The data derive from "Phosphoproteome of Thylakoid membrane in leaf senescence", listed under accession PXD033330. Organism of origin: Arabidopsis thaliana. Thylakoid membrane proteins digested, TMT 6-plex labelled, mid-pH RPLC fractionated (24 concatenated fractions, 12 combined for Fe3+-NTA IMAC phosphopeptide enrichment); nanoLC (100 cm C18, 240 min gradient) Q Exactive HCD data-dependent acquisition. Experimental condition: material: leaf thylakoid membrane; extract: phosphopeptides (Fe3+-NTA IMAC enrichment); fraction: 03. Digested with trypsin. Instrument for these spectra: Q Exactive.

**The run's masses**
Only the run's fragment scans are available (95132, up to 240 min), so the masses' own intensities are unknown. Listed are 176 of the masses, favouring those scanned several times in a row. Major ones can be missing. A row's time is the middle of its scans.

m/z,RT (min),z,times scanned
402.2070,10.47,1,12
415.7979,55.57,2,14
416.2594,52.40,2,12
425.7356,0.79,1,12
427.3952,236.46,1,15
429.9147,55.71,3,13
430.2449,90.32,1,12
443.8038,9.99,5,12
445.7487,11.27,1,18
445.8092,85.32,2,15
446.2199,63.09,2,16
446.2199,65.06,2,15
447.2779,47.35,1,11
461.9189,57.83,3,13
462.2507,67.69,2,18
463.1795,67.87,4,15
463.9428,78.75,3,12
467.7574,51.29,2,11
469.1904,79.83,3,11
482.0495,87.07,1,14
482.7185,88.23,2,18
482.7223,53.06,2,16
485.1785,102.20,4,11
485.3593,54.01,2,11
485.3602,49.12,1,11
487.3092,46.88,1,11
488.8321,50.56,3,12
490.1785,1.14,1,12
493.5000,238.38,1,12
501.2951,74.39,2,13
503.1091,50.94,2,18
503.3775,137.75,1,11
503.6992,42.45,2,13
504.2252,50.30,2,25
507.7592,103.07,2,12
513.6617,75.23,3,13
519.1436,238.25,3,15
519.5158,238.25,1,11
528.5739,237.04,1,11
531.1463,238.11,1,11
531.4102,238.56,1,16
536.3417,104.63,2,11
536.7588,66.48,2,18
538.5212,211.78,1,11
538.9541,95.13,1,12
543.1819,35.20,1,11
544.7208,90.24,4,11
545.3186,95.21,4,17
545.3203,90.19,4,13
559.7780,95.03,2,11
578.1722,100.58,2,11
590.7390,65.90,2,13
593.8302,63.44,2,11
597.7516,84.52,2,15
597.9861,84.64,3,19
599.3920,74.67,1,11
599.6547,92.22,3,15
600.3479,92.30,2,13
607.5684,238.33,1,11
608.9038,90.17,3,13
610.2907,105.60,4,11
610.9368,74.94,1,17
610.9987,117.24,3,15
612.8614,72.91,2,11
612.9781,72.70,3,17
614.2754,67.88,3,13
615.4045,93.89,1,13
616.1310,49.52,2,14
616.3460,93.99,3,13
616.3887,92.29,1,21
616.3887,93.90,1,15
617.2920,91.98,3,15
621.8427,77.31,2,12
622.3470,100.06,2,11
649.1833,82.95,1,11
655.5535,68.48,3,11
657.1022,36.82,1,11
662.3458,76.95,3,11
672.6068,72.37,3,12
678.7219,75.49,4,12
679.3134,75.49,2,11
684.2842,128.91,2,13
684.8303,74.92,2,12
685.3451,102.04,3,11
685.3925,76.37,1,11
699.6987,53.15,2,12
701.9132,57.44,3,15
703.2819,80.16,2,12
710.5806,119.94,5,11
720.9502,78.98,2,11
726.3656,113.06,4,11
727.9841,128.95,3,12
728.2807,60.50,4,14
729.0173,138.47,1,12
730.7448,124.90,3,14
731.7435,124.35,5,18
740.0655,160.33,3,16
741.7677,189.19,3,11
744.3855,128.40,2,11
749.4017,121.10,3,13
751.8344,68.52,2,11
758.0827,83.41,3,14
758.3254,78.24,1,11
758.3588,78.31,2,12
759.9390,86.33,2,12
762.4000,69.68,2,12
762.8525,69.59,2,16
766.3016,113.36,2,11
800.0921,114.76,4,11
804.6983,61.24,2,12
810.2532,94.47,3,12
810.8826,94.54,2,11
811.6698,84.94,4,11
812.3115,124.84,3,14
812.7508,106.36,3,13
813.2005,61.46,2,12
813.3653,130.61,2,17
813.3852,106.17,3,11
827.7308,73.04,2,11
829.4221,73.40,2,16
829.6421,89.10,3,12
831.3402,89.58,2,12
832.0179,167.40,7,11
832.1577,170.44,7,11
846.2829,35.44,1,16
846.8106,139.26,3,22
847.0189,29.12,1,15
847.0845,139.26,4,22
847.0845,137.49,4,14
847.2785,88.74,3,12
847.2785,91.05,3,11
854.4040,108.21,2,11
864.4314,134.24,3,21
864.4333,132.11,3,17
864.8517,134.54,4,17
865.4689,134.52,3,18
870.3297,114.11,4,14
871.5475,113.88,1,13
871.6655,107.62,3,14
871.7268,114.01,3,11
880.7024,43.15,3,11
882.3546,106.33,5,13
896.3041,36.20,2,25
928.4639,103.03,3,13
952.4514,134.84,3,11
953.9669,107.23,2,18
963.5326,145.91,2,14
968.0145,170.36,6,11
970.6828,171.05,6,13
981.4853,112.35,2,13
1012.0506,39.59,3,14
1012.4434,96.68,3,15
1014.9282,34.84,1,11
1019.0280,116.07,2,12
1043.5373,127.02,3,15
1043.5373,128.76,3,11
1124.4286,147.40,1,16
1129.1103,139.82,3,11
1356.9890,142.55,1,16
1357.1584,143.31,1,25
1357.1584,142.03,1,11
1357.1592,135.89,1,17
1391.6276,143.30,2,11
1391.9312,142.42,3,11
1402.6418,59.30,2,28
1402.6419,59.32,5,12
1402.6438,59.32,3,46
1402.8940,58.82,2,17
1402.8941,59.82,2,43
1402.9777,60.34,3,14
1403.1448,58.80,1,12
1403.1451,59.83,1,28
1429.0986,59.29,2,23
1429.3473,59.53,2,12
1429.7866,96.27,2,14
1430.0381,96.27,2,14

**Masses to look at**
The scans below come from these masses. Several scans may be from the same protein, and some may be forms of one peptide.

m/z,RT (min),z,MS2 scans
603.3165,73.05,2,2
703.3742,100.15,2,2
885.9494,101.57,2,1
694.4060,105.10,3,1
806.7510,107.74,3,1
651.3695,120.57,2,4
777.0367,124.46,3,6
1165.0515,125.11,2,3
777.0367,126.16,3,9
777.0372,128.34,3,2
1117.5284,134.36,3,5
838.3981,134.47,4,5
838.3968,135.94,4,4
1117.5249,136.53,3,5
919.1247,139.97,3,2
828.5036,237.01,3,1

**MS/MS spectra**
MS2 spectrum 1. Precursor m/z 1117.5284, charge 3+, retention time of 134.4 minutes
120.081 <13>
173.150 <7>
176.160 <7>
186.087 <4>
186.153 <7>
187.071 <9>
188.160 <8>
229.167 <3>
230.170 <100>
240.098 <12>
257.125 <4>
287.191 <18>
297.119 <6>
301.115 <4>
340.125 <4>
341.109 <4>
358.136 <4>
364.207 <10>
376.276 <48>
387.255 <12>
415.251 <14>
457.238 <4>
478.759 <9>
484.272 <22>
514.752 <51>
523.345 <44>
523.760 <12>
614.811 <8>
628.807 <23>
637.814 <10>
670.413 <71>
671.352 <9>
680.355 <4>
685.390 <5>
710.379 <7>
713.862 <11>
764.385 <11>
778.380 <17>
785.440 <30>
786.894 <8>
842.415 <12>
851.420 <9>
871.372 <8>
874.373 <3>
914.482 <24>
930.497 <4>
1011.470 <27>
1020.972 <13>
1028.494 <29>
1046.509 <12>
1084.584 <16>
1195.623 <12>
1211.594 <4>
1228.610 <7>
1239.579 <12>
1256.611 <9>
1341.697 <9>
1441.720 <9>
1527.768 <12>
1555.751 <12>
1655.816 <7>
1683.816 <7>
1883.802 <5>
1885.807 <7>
Peak identities:
- 376.28: y1 +K[+229.1629]
- 523.35: y2 +F
- 670.41: y3 +F
- 785.44: y4 +D
- 914.48: y5 +E
- 1084.58: y7 +GL
- 1441.72: y11
- 287.19: b1 +[+229.1629]-G
- 415.25: b2 +Q
- 1195.62: y8-NH3
- 484.27: b3-H3PO4
- 364.21: b5-H3PO4^2
- 457.24: b7-H3PO4^2
- 1028.49: b8-H3PO4
- 514.75: b8-H3PO4^2
- 1256.61: b10-H3PO4
- 628.81: b10-H3PO4^2
- 713.86: b12-H3PO4^2
- 1555.75: b13-H3PO4
- 778.38: b13-H3PO4^2
- 1683.82: b14-H3PO4
- 842.42: b14-H3PO4^2
- 1020.97: b18-H3PO4^2
- 387.26: a2
- 186.09: internal-QG
- 187.07: internal-EG
- 257.13: internal-QQ
- 301.12: internal-GDQ
- 358.14: internal-QGGD
- 120.08: imm F
- 230.17: whole tag
Matches: {"[+229.1629]-GQS[+79.9663]SREGDVELGEQQGGDQGLEDFFK[+229.1629]": "85%", "[+229.1629]-GQSS[+79.9663]REGDVELGEQQGGDQGLEDFFK[+229.1629]": "10%"}
Same sequence; the site is what is uncertain.
From: Syntaxin-132 (SYP132, Q8VZU2)

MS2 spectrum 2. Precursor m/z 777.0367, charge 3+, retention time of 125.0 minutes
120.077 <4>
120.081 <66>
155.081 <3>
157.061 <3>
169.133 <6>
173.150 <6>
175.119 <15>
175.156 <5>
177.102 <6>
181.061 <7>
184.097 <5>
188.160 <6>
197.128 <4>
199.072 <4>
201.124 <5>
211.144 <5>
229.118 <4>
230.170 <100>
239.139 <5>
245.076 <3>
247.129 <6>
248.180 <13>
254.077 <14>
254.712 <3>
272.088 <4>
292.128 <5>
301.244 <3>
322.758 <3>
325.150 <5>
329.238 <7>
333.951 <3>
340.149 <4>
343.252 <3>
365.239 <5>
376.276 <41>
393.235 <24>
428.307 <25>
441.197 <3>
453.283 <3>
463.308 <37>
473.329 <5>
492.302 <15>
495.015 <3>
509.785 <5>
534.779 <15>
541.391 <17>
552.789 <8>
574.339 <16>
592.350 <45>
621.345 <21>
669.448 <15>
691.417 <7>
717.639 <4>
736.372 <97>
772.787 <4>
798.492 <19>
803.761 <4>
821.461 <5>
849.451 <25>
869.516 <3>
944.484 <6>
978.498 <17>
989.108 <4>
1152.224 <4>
Peak identities:
- 376.28: y1 +K[+229.1629]
- 463.31: y2 +S
- 592.35: y3 +E
- 691.42: y4 +V
- 393.24: b1 +[+229.1629]-Y
- 492.30: b2 +V
- 621.35: b3 +E
- 736.37: b4 +D
- 849.45: b5 +L
- 978.50: b6 +E
- 574.34: y3-H2O
- 365.24: a1
- 821.46: a5
- 201.12: internal-VE-CO
- 229.12: internal-VE
- 245.08: internal-ED
- 292.13: internal-SGF
- 120.08: imm F
- 230.17: whole tag
Matches: {"[+229.1629]-YVEDLESGFSS[+79.9663]DVESK[+229.1629]": "45%", "[+229.1629]-YVEDLESGFS[+79.9663]SDVESK[+229.1629]": "35%", "[+229.1629]-YVEDLES[+79.9663]GFSSDVESK[+229.1629]": "15%"}
Same sequence; the site is what is uncertain.
From: Protein CASP (CASP, Q9LS42)

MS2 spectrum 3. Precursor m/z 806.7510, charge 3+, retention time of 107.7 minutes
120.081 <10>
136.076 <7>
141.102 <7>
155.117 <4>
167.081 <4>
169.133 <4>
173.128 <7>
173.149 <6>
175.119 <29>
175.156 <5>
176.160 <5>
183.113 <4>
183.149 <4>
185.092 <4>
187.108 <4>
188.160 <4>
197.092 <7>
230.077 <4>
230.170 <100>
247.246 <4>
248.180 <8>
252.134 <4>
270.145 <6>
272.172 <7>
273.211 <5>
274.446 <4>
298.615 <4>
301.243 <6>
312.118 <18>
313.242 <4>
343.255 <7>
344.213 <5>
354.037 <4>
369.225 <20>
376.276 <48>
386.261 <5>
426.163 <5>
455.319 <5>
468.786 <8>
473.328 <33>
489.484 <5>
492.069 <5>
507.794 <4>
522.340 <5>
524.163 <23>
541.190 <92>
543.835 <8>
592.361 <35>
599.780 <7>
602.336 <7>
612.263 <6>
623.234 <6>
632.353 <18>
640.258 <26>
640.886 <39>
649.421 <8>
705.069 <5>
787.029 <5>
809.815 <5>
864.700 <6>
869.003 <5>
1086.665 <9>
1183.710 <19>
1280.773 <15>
Peak identities: none made
Matches: unknown

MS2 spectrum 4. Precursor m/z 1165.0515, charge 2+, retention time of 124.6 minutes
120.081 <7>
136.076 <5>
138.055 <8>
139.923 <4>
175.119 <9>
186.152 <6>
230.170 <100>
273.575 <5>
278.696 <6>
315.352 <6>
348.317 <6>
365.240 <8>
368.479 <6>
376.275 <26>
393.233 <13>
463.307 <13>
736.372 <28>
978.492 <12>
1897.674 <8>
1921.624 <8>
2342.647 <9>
Peak identities:
- 376.28: y1 +K[+229.1629]
- 463.31: y2 +S
- 393.23: b1 +[+229.1629]-Y
- 736.37: b4 +VED
- 978.49: b6 +LE
- 365.24: a1
- 120.08: imm F
- 136.08: imm Y
- 230.17: whole tag
Matches: {"[+229.1629]-YVEDLESGFSS[+79.9663]DVESK[+229.1629]": "35%", "[+229.1629]-YVEDLESGFS[+79.9663]SDVESK[+229.1629]": "30%", "[+229.1629]-YVEDLES[+79.9663]GFSSDVESK[+229.1629]": "25%"}
Same sequence; the site is what is uncertain.
From: Protein CASP (CASP, Q9LS42)

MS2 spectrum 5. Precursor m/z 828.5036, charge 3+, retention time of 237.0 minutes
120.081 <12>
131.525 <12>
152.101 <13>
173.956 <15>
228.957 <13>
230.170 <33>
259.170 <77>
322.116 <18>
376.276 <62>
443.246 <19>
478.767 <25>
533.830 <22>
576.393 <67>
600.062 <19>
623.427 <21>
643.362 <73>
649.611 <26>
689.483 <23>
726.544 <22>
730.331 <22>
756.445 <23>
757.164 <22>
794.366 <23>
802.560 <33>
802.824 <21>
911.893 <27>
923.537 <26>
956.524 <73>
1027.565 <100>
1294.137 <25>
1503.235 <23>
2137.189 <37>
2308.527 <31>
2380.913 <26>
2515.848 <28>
Peak identities:
- 376.28: y1 +K[+229.1629]
- 576.39: y3 +SL
- 689.48: y4 +I
- 802.56: y5 +I
- 643.36: b4
- 756.45: b5 +L
- 956.52: b7 +EA
- 1027.57: b8 +A
- 230.17: whole tag
Matches: {"[+229.1629]-EGQVLEAAIQAAATVIISLK[+229.1629]": "90%"}
From: Glutamate decarboxylase (AT9943_LOCUS11328, A0A7G2ER20)

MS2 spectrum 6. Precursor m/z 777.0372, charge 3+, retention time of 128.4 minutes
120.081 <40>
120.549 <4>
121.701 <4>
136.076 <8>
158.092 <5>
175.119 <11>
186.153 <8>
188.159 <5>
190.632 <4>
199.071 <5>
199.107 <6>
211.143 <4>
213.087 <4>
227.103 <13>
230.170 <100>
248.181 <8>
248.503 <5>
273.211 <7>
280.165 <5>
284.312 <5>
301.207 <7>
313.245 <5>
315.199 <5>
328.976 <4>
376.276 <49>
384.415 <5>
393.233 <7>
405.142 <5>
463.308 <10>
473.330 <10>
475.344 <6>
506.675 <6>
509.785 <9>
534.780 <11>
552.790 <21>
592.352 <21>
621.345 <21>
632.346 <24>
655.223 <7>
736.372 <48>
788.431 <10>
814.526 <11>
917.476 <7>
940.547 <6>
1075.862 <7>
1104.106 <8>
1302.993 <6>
Peak identities:
- 376.28: y1 +K[+229.1629]
- 463.31: y2 +S
- 592.35: y3 +E
- 393.23: b1 +[+229.1629]-Y
- 621.35: b3 +VE
- 736.37: b4 +D
- 788.43: y5-H2O
- 120.08: imm F
- 136.08: imm Y
- 230.17: whole tag
Matches: {"[+229.1629]-YVEDLESGFSS[+79.9663]DVESK[+229.1629]": "30%", "[+229.1629]-YVEDLES[+79.9663]GFSSDVESK[+229.1629]": "30%", "[+229.1629]-YVEDLESGFS[+79.9663]SDVESK[+229.1629]": "25%"}
Same sequence; the site is what is uncertain.
From: Protein CASP (CASP, Q9LS42)

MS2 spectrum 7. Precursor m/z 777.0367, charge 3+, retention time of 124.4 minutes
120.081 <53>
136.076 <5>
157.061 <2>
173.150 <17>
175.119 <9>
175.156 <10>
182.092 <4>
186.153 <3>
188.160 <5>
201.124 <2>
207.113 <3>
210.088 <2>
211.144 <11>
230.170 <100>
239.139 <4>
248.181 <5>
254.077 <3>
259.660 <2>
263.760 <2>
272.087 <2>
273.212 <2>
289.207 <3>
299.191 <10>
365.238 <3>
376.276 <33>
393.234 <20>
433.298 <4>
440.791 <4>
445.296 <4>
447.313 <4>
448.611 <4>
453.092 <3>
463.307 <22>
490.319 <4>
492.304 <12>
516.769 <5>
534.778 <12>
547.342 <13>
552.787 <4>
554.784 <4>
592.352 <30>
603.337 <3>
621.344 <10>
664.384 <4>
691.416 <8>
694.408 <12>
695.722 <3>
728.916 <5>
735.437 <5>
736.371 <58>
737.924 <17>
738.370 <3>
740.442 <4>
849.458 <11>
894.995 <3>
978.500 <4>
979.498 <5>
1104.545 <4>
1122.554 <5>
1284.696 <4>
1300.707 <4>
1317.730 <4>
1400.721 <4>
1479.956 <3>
Peak identities:
- 376.28: y1 +K[+229.1629]
- 463.31: y2 +S
- 592.35: y3 +E
- 691.42: y4 +V
- 393.23: b1 +[+229.1629]-Y
- 492.30: b2 +V
- 621.34: b3 +E
- 736.37: b4 +D
- 849.46: b5 +L
- 978.50: b6 +E
- 1122.55: b8 +SG
- 445.30: y2-H2O
- 603.34: b3-H2O
- 1104.55: b8-H2O
- 365.24: a1
- 120.08: imm F
- 136.08: imm Y
- 230.17: whole tag
- 979.50: b6 isotope
Matches: {"[+229.1629]-YVEDLESGFS[+79.9663]SDVESK[+229.1629]": "50%", "[+229.1629]-YVEDLESGFSS[+79.9663]DVESK[+229.1629]": "45%"}
Same sequence; the site is what is uncertain.
From: Protein CASP (CASP, Q9LS42)

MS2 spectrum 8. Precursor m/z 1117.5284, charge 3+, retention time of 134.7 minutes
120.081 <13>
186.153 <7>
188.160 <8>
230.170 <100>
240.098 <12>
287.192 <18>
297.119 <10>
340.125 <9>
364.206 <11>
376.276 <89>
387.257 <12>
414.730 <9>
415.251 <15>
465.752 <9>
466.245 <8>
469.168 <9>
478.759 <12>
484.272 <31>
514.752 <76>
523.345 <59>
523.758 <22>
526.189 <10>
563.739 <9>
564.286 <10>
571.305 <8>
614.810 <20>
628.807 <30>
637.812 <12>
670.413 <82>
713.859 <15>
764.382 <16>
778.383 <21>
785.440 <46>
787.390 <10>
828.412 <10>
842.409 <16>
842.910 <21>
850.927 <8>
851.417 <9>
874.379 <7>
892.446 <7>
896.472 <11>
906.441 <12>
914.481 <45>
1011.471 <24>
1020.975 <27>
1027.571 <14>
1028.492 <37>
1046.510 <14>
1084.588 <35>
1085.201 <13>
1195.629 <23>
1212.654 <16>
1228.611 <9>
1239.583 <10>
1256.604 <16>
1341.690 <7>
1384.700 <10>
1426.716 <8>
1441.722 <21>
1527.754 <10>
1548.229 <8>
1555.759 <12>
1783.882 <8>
The same precursor as scan 1 and at about the same time. Shared peaks include scan 1's b2, y1, y2, y3, y4, y5, y7 and y11.
Peak identities:
- 376.28: y1 +K[+229.1629]
- 523.35: y2 +F
- 670.41: y3 +F
- 785.44: y4 +D
- 914.48: y5 +E
- 1027.57: y6 +L
- 1084.59: y7 +G
- 1212.65: y8 +Q
- 1384.70: y10 +GD
- 1441.72: y11 +G
- 287.19: b1 +[+229.1629]-G
- 415.25: b2 +Q
- 563.74: b8^2
- 896.47: y5-H2O
- 1195.63: y8-NH3
- 484.27: b3-H3PO4
- 571.31: b4-H3PO4
- 364.21: b5-H3PO4^2
- 1028.49: b8-H3PO4
- 514.75: b8-H3PO4^2
- 564.29: b9-H3PO4^2
- 1256.60: b10-H3PO4
- 628.81: b10-H3PO4^2
- 1426.72: b12-H3PO4
- 713.86: b12-H3PO4^2
- 1555.76: b13-H3PO4
- 778.38: b13-H3PO4^2
- 842.41: b14-H3PO4^2
- 906.44: b15-H3PO4^2
- 1020.98: b18-H3PO4^2
- 387.26: a2
- 120.08: imm F
- 230.17: whole tag
- 842.91: b14-H3PO4^2 isotope
Matches: {"[+229.1629]-GQS[+79.9663]SREGDVELGEQQGGDQGLEDFFK[+229.1629]": "70%", "[+229.1629]-GQSS[+79.9663]REGDVELGEQQGGDQGLEDFFK[+229.1629]": "25%"}
Same sequence; the site is what is uncertain.
From: Syntaxin-132 (SYP132, Q8VZU2)

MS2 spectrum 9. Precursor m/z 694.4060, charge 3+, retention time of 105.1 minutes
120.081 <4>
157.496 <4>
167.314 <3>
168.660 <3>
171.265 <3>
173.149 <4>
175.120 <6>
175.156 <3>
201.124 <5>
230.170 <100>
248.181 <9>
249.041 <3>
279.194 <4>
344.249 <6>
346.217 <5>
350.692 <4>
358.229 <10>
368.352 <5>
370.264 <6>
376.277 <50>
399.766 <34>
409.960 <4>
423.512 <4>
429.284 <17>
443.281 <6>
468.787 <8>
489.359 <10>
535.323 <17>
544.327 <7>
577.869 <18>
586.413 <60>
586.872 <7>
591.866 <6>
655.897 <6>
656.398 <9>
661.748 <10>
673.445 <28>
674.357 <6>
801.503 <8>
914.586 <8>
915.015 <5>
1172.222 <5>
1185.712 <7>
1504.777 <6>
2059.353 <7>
Peak identities:
- 376.28: y1 +K[+229.1629]
- 489.36: y2 +L
- 586.41: y3 +P
- 673.45: y4 +S
- 801.50: y5 +Q
- 914.59: y6 +L
- 1185.71: y9 +SPS
- 358.23: b1 +[+229.1629]-Q
- 399.77: b3-H3PO4^2
- 443.28: b4-H3PO4^2
- 535.32: b6-H3PO4^2
- 591.87: b7-H3PO4^2
- 655.90: b8-H3PO4^2
- 661.75: prec-H3PO4^3
- 201.12: internal-SL
- 230.17: whole tag
- 656.40: b8-H3PO4^2 isotope
Matches: {"[+229.1629]-QK[+229.1629]T[+79.9663]SPSLQSPLK[+229.1629]": "90%", "[+229.1629]-QK[+229.1629]TS[+79.9663]PSLQSPLK[+229.1629]": "10%"}
Same sequence; the site is what is uncertain.
From: Serine/threonine protein phosphatase 2A regulatory subunit B''alpha (B''ALPHA, Q9XGR4)

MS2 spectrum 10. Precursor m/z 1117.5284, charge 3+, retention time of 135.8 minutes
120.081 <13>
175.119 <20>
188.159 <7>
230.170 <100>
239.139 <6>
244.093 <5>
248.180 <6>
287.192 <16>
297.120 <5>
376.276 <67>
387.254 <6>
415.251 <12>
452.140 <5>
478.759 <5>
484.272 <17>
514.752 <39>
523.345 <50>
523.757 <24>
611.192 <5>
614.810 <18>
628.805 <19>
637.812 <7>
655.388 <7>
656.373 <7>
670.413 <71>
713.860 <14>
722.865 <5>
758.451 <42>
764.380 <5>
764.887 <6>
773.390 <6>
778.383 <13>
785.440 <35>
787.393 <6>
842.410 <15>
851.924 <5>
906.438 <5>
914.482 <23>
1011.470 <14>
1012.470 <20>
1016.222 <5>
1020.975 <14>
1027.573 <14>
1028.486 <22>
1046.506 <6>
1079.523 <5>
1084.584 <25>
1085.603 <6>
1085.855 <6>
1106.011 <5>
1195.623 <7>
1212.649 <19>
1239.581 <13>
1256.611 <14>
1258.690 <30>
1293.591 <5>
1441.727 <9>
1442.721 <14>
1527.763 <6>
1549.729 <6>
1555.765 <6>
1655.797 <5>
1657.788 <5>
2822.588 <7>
The same precursor as scan 1. Shared peaks include scan 1's b2, y1, y2, y3, y4, y5, y7 and y11.
Peak identities:
- 376.28: y1 +K[+229.1629]
- 523.35: y2 +F
- 670.41: y3 +F
- 785.44: y4 +D
- 914.48: y5 +E
- 1027.57: y6 +L
- 1084.58: y7 +G
- 1212.65: y8 +Q
- 1441.73: y11 +GGD
- 287.19: b1 +[+229.1629]-G
- 415.25: b2 +Q
- 1195.62: y8-NH3
- 484.27: b3-H3PO4
- 514.75: b8-H3PO4^2
- 1256.61: b10-H3PO4
- 628.81: b10-H3PO4^2
- 713.86: b12-H3PO4^2
- 1555.77: b13-H3PO4
- 778.38: b13-H3PO4^2
- 842.41: b14-H3PO4^2
- 906.44: b15-H3PO4^2
- 1020.98: b18-H3PO4^2
- 387.25: a2
- 244.09: internal-DQ
- 120.08: imm F
- 230.17: whole tag
- 1442.72: y11 isotope
Matches: {"[+229.1629]-GQS[+79.9663]SREGDVELGEQQGGDQGLEDFFK[+229.1629]": "85%", "[+229.1629]-GQSS[+79.9663]REGDVELGEQQGGDQGLEDFFK[+229.1629]": "15%"}
Same sequence; the site is what is uncertain.
From: Syntaxin-132 (SYP132, Q8VZU2)

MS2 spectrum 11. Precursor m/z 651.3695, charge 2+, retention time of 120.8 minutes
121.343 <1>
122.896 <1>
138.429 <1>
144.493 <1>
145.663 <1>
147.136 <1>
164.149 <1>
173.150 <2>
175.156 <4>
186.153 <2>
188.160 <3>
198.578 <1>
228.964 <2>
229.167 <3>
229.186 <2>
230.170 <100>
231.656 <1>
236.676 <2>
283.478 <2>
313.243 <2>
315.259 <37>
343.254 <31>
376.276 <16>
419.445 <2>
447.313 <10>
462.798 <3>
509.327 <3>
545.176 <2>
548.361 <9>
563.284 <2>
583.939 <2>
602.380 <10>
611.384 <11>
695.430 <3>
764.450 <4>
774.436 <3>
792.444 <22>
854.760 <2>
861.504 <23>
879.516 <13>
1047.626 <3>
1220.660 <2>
Peak identities:
- 376.28: y1 +K[+229.1629]
- 447.31: y2 +A
- 548.36: y3 +T
- 695.43: y4 +F
- 343.25: b1 +[+229.1629]-L
- 764.45: y5-H3PO4
- 861.50: y6-H3PO4
- 509.33: b3-H3PO4
- 315.26: a1
- 602.38: prec-H3PO4^2
- 230.17: whole tag
Matches: {"[+229.1629]-LPS[+79.9663]FTAK[+229.1629]": "99%"}
From: Plant intracellular Ras-group-related LRR protein 9 (PIRL9, Q8VYG9) (or a close relative)

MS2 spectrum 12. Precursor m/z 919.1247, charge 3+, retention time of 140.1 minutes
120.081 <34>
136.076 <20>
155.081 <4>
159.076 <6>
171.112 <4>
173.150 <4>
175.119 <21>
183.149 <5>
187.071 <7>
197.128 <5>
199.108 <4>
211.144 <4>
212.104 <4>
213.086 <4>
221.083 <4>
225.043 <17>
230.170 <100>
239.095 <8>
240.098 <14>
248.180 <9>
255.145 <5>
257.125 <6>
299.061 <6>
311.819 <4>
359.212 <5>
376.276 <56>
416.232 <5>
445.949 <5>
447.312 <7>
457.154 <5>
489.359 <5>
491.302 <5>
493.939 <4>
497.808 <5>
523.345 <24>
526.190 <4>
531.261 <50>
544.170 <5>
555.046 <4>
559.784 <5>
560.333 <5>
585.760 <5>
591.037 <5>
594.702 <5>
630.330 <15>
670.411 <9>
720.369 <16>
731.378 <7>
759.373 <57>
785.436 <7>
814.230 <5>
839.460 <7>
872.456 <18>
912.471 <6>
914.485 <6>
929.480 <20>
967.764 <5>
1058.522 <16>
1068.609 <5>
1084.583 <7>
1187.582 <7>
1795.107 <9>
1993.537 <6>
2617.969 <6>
Relative to scan 1, the neutral mass is about 595.21 Da lighter. Shared peaks include that scan's y1, y2, y3, y4, y5 and y7.
Peak identities:
- 376.28: y1 +K[+229.1629]
- 523.35: y2 +F
- 670.41: y3 +F
- 785.44: y4 +D
- 914.49: y5 +E
- 1084.58: y7 +GL
- 359.21: b1 +[+229.1629]-E
- 416.23: b2 +G
- 531.26: b3 +D
- 630.33: b4 +V
- 759.37: b5 +E
- 872.46: b6 +L
- 929.48: b7 +G
- 1058.52: b8 +E
- 731.38: a5
- 159.08: internal-GE-CO
- 171.11: internal-LG
- 187.07: internal-GE
- 257.13: internal-QQ
- 120.08: imm F
- 230.17: whole tag
Matches: {"[+229.1629]-EGDVELGEQQGGDQGLEDFFK[+229.1629]": "99%"}
From: Syntaxin-132 (SYP132, Q8VZU2)

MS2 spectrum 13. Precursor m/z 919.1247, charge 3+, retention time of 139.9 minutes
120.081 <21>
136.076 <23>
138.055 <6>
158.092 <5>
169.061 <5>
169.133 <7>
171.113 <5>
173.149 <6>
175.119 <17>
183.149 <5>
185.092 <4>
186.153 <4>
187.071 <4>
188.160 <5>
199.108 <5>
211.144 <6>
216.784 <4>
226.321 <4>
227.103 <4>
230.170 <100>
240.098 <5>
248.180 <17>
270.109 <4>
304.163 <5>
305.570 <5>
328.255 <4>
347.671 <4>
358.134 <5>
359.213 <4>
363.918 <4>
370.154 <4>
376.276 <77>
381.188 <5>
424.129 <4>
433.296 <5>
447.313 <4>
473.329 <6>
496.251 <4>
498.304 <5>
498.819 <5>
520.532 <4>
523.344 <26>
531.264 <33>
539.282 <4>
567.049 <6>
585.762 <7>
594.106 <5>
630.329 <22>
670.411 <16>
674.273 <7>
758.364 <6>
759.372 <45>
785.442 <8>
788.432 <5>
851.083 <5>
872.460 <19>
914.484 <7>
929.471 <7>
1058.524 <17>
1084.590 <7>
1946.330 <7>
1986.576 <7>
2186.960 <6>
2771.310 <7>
Same precursor as scan 12 and at about the same time. Recurring here: that scan's b7, b8, y1, y2, y3, y4, y5 and y7.
Peak identities:
- 376.28: y1 +K[+229.1629]
- 523.34: y2 +F
- 670.41: y3 +F
- 785.44: y4 +D
- 914.48: y5 +E
- 1084.59: y7 +GL
- 359.21: b1 +[+229.1629]-E
- 531.26: b3 +GD
- 630.33: b4 +V
- 759.37: b5 +E
- 872.46: b6 +L
- 929.47: b7 +G
- 1058.52: b8 +E
- 169.06: internal-GE-H2O
- 171.11: internal-LG
- 187.07: internal-GE
- 358.13: internal-QGGD
- 120.08: imm F
- 230.17: whole tag
Matches: {"[+229.1629]-EGDVELGEQQGGDQGLEDFFK[+229.1629]": "99%"}
From: Syntaxin-132 (SYP132, Q8VZU2)

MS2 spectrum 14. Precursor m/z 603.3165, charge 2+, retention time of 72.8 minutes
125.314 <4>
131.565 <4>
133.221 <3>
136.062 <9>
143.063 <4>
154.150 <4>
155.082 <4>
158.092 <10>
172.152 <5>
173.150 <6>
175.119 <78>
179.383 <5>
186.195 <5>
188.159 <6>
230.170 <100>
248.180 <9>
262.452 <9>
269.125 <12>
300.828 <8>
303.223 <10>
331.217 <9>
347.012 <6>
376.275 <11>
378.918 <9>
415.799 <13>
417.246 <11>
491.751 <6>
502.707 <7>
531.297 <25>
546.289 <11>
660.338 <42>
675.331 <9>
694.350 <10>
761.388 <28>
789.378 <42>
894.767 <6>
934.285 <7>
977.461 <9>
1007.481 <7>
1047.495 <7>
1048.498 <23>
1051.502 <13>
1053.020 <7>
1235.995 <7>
Peak identities:
- 175.12: y1 +R
- 417.25: y3 +LE
- 546.29: y4 +E
- 675.33: y5 +E
- 331.22: b1 +[+229.1629]-T
- 531.30: b3 +AE
- 660.34: b4 +E
- 789.38: b5 +E
- 158.09: y1-NH3
- 303.22: a1
- 761.39: a5
- 230.17: whole tag
Matches: {"[+229.1629]-TAEEELER": "98%"}
From: ATPase GET3A (GET3A, Q949M9)

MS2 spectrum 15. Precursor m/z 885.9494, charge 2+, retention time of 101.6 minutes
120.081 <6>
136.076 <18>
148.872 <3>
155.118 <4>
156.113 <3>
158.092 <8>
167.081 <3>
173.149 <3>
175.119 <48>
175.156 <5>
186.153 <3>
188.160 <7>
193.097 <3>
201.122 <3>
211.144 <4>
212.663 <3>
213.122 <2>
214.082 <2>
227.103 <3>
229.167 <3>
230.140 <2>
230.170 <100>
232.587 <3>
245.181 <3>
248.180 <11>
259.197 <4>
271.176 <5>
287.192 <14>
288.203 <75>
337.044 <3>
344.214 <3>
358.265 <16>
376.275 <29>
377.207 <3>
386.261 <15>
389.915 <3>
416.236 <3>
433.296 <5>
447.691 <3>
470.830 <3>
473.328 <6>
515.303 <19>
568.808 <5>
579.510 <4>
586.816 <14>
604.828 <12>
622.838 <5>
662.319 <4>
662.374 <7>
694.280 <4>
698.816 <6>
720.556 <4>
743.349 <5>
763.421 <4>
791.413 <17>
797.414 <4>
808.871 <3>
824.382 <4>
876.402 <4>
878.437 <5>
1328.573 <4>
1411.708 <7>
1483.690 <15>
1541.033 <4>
Peak identities:
- 175.12: y1 +R
- 288.20: y2 +L
- 287.19: b1 +[+229.1629]-G
- 386.26: b2 +V
- 515.30: b3 +E
- 662.37: b4 +F
- 791.41: b5 +E
- 1483.69: b10
- 158.09: y1-NH3
- 271.18: y2-NH3
- 259.20: a1
- 358.27: a2
- 763.42: a5
- 120.08: imm F
- 136.08: imm Y
- 230.17: whole tag
Matches: {"[+229.1629]-GVEFEYREEDLR": "99%"}
From: Glutathione S-transferase U19 (GSTU19, Q9ZRW8)

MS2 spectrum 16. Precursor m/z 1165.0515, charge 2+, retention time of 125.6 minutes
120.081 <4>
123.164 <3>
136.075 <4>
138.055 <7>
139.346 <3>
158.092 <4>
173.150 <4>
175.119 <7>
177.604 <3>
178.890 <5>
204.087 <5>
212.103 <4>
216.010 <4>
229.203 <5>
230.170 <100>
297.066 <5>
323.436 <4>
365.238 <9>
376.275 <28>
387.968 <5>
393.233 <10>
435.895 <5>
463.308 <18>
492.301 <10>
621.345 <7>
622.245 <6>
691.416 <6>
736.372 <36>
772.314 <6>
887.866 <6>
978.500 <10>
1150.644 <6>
Peak identities:
- 376.28: y1 +K[+229.1629]
- 463.31: y2 +S
- 691.42: y4 +VE
- 393.23: b1 +[+229.1629]-Y
- 492.30: b2 +V
- 621.35: b3 +E
- 736.37: b4 +D
- 978.50: b6 +LE
- 365.24: a1
- 120.08: imm F
- 136.08: imm Y
- 230.17: whole tag
Matches: {"[+229.1629]-YVEDLESGFSS[+79.9663]DVESK[+229.1629]": "35%", "[+229.1629]-YVEDLESGFS[+79.9663]SDVESK[+229.1629]": "35%", "[+229.1629]-YVEDLES[+79.9663]GFSSDVESK[+229.1629]": "30%"}
Same sequence; the site is what is uncertain.
From: Protein CASP (CASP, Q9LS42)

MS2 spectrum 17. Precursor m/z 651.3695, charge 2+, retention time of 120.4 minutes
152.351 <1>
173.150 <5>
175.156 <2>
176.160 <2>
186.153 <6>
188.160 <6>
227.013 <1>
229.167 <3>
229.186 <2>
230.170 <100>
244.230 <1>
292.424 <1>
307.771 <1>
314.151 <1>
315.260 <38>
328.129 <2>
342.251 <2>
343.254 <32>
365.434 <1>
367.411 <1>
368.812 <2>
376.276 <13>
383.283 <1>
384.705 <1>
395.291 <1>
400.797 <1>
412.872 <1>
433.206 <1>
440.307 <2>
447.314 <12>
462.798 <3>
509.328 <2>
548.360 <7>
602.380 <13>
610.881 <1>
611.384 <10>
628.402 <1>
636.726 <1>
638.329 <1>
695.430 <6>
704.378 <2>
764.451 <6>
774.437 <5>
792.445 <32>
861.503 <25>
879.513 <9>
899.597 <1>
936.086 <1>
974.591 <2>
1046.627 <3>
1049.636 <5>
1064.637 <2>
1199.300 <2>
The same precursor as scan 11 and at about the same time. Shared peaks include that scan's b1, y1, y2, y3 and y4.
Peak identities:
- 376.28: y1 +K[+229.1629]
- 447.31: y2 +A
- 548.36: y3 +T
- 695.43: y4 +F
- 343.25: b1 +[+229.1629]-L
- 440.31: b2 +P
- 764.45: y5-H3PO4
- 861.50: y6-H3PO4
- 509.33: b3-H3PO4
- 315.26: a1
- 602.38: prec-H3PO4^2
- 230.17: whole tag
Matches: {"[+229.1629]-LPS[+79.9663]FTAK[+229.1629]": "99%"}
From: Plant intracellular Ras-group-related LRR protein 9 (PIRL9, Q8VYG9) (or a close relative)

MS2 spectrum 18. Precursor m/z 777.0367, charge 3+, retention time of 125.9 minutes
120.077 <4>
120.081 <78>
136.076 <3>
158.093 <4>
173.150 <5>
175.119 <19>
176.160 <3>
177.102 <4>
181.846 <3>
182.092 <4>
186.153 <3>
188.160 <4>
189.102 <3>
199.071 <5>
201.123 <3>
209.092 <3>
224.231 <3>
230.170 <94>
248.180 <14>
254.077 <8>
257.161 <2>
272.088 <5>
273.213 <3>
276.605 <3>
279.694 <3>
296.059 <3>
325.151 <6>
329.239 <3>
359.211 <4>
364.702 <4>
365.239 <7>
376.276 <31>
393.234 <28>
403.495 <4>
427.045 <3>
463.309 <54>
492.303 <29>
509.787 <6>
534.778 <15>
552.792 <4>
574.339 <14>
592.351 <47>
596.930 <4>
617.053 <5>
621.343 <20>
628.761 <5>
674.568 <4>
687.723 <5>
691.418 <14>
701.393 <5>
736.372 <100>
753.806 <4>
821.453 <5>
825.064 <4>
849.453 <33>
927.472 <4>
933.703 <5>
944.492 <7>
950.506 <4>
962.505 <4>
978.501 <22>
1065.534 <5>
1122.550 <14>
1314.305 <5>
Peak identities:
- 376.28: y1 +K[+229.1629]
- 463.31: y2 +S
- 592.35: y3 +E
- 691.42: y4 +V
- 393.23: b1 +[+229.1629]-Y
- 492.30: b2 +V
- 621.34: b3 +E
- 736.37: b4 +D
- 849.45: b5 +L
- 978.50: b6 +E
- 1065.53: b7 +S
- 1122.55: b8 +G
- 574.34: y3-H2O
- 962.51: y7-H3PO4
- 365.24: a1
- 950.51: a6
- 120.08: imm F
- 136.08: imm Y
- 230.17: whole tag
Matches: {"[+229.1629]-YVEDLESGFSS[+79.9663]DVESK[+229.1629]": "55%", "[+229.1629]-YVEDLESGFS[+79.9663]SDVESK[+229.1629]": "45%"}
Same sequence; the site is what is uncertain.
From: Protein CASP (CASP, Q9LS42)

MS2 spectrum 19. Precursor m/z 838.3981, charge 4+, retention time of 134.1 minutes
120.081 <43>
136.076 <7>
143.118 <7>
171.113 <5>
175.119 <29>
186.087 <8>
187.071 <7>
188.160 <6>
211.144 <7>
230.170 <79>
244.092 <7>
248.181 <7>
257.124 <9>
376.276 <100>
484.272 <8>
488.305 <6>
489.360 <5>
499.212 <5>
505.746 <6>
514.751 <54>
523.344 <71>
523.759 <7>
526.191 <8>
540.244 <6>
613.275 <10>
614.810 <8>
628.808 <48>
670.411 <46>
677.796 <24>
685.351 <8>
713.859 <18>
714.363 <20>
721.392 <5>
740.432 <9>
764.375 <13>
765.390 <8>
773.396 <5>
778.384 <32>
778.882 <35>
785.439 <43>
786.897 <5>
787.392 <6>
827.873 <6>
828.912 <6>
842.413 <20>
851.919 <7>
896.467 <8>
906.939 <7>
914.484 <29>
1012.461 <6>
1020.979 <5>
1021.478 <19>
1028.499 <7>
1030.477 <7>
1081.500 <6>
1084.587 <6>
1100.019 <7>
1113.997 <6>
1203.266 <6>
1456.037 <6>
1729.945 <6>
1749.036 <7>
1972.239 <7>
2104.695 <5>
The same neutral mass as scan 1, at another charge and at about the same time. Shared peaks include scan 1's y1, y2, y3, y4, y5 and y7.
Peak identities:
- 376.28: y1 +K[+229.1629]
- 523.34: y2 +F
- 670.41: y3 +F
- 785.44: y4 +D
- 914.48: y5 +E
- 1084.59: y7 +GL
- 613.28: b9^2
- 677.80: b10^2 +E
- 896.47: y5-H2O
- 484.27: b3-H3PO4
- 1028.50: b8-H3PO4
- 514.75: b8-H3PO4^2
- 628.81: b10-H3PO4^2
- 685.35: b11-H3PO4^2
- 713.86: b12-H3PO4^2
- 778.38: b13-H3PO4^2
- 842.41: b14-H3PO4^2
- 1020.98: b18-H3PO4^2
- 143.12: internal-LG-CO
- 171.11: internal-LG
- 186.09: internal-QG
- 187.07: internal-EG
- 244.09: internal-DQ
- 257.12: internal-QQ
- 120.08: imm F
- 230.17: whole tag
- 714.36: b12-H3PO4^2 isotope
- 778.88: b13-H3PO4^2 isotope
Matches: {"[+229.1629]-GQS[+79.9663]SREGDVELGEQQGGDQGLEDFFK[+229.1629]": "70%", "[+229.1629]-GQSS[+79.9663]REGDVELGEQQGGDQGLEDFFK[+229.1629]": "25%"}
Same sequence; the site is what is uncertain.
From: Syntaxin-132 (SYP132, Q8VZU2)

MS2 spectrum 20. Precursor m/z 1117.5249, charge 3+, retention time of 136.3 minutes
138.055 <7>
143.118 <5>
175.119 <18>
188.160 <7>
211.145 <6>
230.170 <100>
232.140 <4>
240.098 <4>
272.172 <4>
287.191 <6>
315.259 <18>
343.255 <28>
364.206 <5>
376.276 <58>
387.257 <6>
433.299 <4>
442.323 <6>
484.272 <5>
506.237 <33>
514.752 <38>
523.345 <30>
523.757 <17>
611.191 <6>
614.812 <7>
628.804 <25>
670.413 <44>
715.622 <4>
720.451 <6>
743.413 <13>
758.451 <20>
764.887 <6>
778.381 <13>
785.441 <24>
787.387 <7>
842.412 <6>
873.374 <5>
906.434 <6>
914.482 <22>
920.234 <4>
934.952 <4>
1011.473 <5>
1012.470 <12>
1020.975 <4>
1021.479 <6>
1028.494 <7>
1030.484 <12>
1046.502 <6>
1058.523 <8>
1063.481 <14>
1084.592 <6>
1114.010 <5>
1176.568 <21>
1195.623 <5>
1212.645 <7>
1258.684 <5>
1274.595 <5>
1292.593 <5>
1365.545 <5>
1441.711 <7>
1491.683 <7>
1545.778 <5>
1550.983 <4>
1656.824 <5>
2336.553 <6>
Same precursor as scan 1, but 2 min later. Shared peaks include scan 1's b1, y1, y2, y3, y4, y5, y7 and y11.
Peak identities:
- 376.28: y1 +K[+229.1629]
- 523.35: y2 +F
- 670.41: y3 +F
- 785.44: y4 +D
- 914.48: y5 +E
- 1084.59: y7 +GL
- 1212.65: y8 +Q
- 1441.71: y11 +GGD
- 287.19: b1 +[+229.1629]-G
- 1195.62: y8-NH3
- 484.27: b3-H3PO4
- 364.21: b5-H3PO4^2
- 1028.49: b8-H3PO4
- 514.75: b8-H3PO4^2
- 628.80: b10-H3PO4^2
- 778.38: b13-H3PO4^2
- 842.41: b14-H3PO4^2
- 906.43: b15-H3PO4^2
- 934.95: b16-H3PO4^2
- 1020.98: b18-H3PO4^2
- 387.26: a2
- 230.17: whole tag
- 1021.48: b18-H3PO4^2 isotope
Matches: {"[+229.1629]-GQS[+79.9663]SREGDVELGEQQGGDQGLEDFFK[+229.1629]": "75%", "[+229.1629]-GQSS[+79.9663]REGDVELGEQQGGDQGLEDFFK[+229.1629]": "20%"}
Same sequence; the site is what is uncertain.
From: Syntaxin-132 (SYP132, Q8VZU2)

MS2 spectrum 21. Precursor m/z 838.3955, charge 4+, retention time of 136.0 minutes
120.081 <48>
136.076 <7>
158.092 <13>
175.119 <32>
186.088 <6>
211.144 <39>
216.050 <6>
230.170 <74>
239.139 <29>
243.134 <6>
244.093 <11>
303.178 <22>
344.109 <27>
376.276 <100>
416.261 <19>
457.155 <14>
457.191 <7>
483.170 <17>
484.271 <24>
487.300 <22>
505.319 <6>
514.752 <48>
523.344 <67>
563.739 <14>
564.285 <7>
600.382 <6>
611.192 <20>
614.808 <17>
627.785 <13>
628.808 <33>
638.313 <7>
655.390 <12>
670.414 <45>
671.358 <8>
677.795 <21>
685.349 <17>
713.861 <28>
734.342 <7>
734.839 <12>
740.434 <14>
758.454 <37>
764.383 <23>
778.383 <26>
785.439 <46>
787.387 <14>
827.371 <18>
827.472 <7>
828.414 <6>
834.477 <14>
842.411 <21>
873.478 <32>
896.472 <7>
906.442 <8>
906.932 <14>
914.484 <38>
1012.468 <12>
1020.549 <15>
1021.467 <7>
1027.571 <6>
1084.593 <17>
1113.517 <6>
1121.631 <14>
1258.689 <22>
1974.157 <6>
The same neutral mass as scan 1, in a different charge state, but 2 min later. Shared peaks include scan 1's y1, y2, y3, y4, y5 and y7.
Peak identities:
- 376.28: y1 +K[+229.1629]
- 523.34: y2 +F
- 670.41: y3 +F
- 785.44: y4 +D
- 914.48: y5 +E
- 1027.57: y6 +L
- 1084.59: y7 +G
- 734.84: y24^4
- 563.74: b8^2
- 677.80: b10^2 +VE
- 734.34: b11^2 +L
- 827.37: b13^2 +GE
- 896.47: y5-H2O
- 484.27: b3-H3PO4
- 514.75: b8-H3PO4^2
- 564.29: b9-H3PO4^2
- 628.81: b10-H3PO4^2
- 685.35: b11-H3PO4^2
- 713.86: b12-H3PO4^2
- 778.38: b13-H3PO4^2
- 842.41: b14-H3PO4^2
- 906.44: b15-H3PO4^2
- 1113.52: b20-H3PO4^2
- 158.09: internal-QG-CO
- 186.09: internal-QG
- 243.13: internal-EL
- 244.09: internal-DQ
- 120.08: imm F
- 230.17: whole tag
Matches: {"[+229.1629]-GQS[+79.9663]SREGDVELGEQQGGDQGLEDFFK[+229.1629]": "80%", "[+229.1629]-GQSS[+79.9663]REGDVELGEQQGGDQGLEDFFK[+229.1629]": "20%"}
Same sequence; the site is what is uncertain.
From: Syntaxin-132 (SYP132, Q8VZU2)

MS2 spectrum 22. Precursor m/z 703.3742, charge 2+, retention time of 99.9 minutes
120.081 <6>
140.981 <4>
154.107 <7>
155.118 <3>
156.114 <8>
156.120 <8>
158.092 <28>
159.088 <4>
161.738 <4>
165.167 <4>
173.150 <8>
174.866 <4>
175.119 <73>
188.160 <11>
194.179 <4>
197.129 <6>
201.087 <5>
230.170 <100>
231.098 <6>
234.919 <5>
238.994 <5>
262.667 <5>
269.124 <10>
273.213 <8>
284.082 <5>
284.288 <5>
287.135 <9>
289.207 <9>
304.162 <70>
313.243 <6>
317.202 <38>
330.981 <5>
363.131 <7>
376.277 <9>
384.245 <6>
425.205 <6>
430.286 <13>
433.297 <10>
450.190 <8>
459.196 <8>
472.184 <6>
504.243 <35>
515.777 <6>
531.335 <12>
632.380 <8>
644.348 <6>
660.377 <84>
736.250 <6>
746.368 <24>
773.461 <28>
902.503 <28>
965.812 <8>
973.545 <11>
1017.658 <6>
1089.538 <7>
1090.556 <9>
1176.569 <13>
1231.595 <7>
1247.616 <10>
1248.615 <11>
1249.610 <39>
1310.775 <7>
Peak identities:
- 175.12: y1 +R
- 304.16: y2 +E
- 504.24: y4 +AE
- 746.37: y6 +LE
- 1089.54: y9 +LTE
- 317.20: b1 +[+229.1629]-S
- 430.29: b2 +L
- 531.34: b3 +T
- 660.38: b4 +E
- 773.46: b5 +L
- 902.50: b6 +E
- 973.55: b7 +A
- 158.09: y1-NH3
- 287.14: y2-NH3
- 289.21: a1
- 632.38: a4
- 201.09: internal-EA
- 231.10: internal-TE
- 230.17: whole tag
Matches: {"[+229.1629]-SLTELEAEER": "99%"}
From: Protein translocase subunit SECA1, chloroplastic (SECA1, Q9SYI0)

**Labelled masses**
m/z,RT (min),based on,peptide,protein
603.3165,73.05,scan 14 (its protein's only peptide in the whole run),[+229.1629]-TAEEELER,GET3A (rests on one peptide)
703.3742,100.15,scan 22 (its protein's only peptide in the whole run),[+229.1629]-SLTELEAEER,SECA1 (rests on one peptide)
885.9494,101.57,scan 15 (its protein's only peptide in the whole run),[+229.1629]-GVEFEYREEDLR,GSTU19 (rests on one peptide)
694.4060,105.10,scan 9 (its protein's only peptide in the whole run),[+229.1629]-QK[+229.1629]T[+79.9663]SPSLQSPLK[+229.1629] (site uncertain),B''ALPHA (rests on one peptide)
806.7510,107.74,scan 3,no label,-
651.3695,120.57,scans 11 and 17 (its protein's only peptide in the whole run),[+229.1629]-LPS[+79.9663]FTAK[+229.1629],PIRL9 (or a close relative) (rests on one peptide)
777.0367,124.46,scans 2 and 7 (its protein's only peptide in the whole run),[+229.1629]-YVEDLESGFS[+79.9663]SDVESK[+229.1629] (site uncertain),CASP (rests on one peptide)
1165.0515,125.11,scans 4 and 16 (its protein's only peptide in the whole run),[+229.1629]-YVEDLESGFSS[+79.9663]DVESK[+229.1629] (site uncertain),CASP (rests on one peptide)
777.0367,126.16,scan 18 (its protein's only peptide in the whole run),[+229.1629]-YVEDLESGFSS[+79.9663]DVESK[+229.1629] (site uncertain),CASP (rests on one peptide)
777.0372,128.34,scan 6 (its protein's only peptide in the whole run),[+229.1629]-YVEDLESGFSS[+79.9663]DVESK[+229.1629] (site uncertain),CASP (rests on one peptide)
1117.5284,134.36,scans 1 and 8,[+229.1629]-GQS[+79.9663]SREGDVELGEQQGGDQGLEDFFK[+229.1629] (site uncertain),SYP132
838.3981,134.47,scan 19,[+229.1629]-GQS[+79.9663]SREGDVELGEQQGGDQGLEDFFK[+229.1629] (site uncertain),SYP132
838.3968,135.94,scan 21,[+229.1629]-GQS[+79.9663]SREGDVELGEQQGGDQGLEDFFK[+229.1629] (site uncertain),SYP132
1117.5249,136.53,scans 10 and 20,[+229.1629]-GQS[+79.9663]SREGDVELGEQQGGDQGLEDFFK[+229.1629] (site uncertain),SYP132
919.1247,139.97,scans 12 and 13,[+229.1629]-EGDVELGEQQGGDQGLEDFFK[+229.1629],SYP132
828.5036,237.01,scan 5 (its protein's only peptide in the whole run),[+229.1629]-EGQVLEAAIQAAATVIISLK[+229.1629],Glutamate decarboxylase (A0A7G2ER20) (rests on one peptide)

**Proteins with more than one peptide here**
- Scans 1, 8, 10, 12, 13, 19, 20 and 21: 2 peptides of Syntaxin-132 (SYP132, Q8VZU2). These scans cover residues 14-39 of its 304 residues.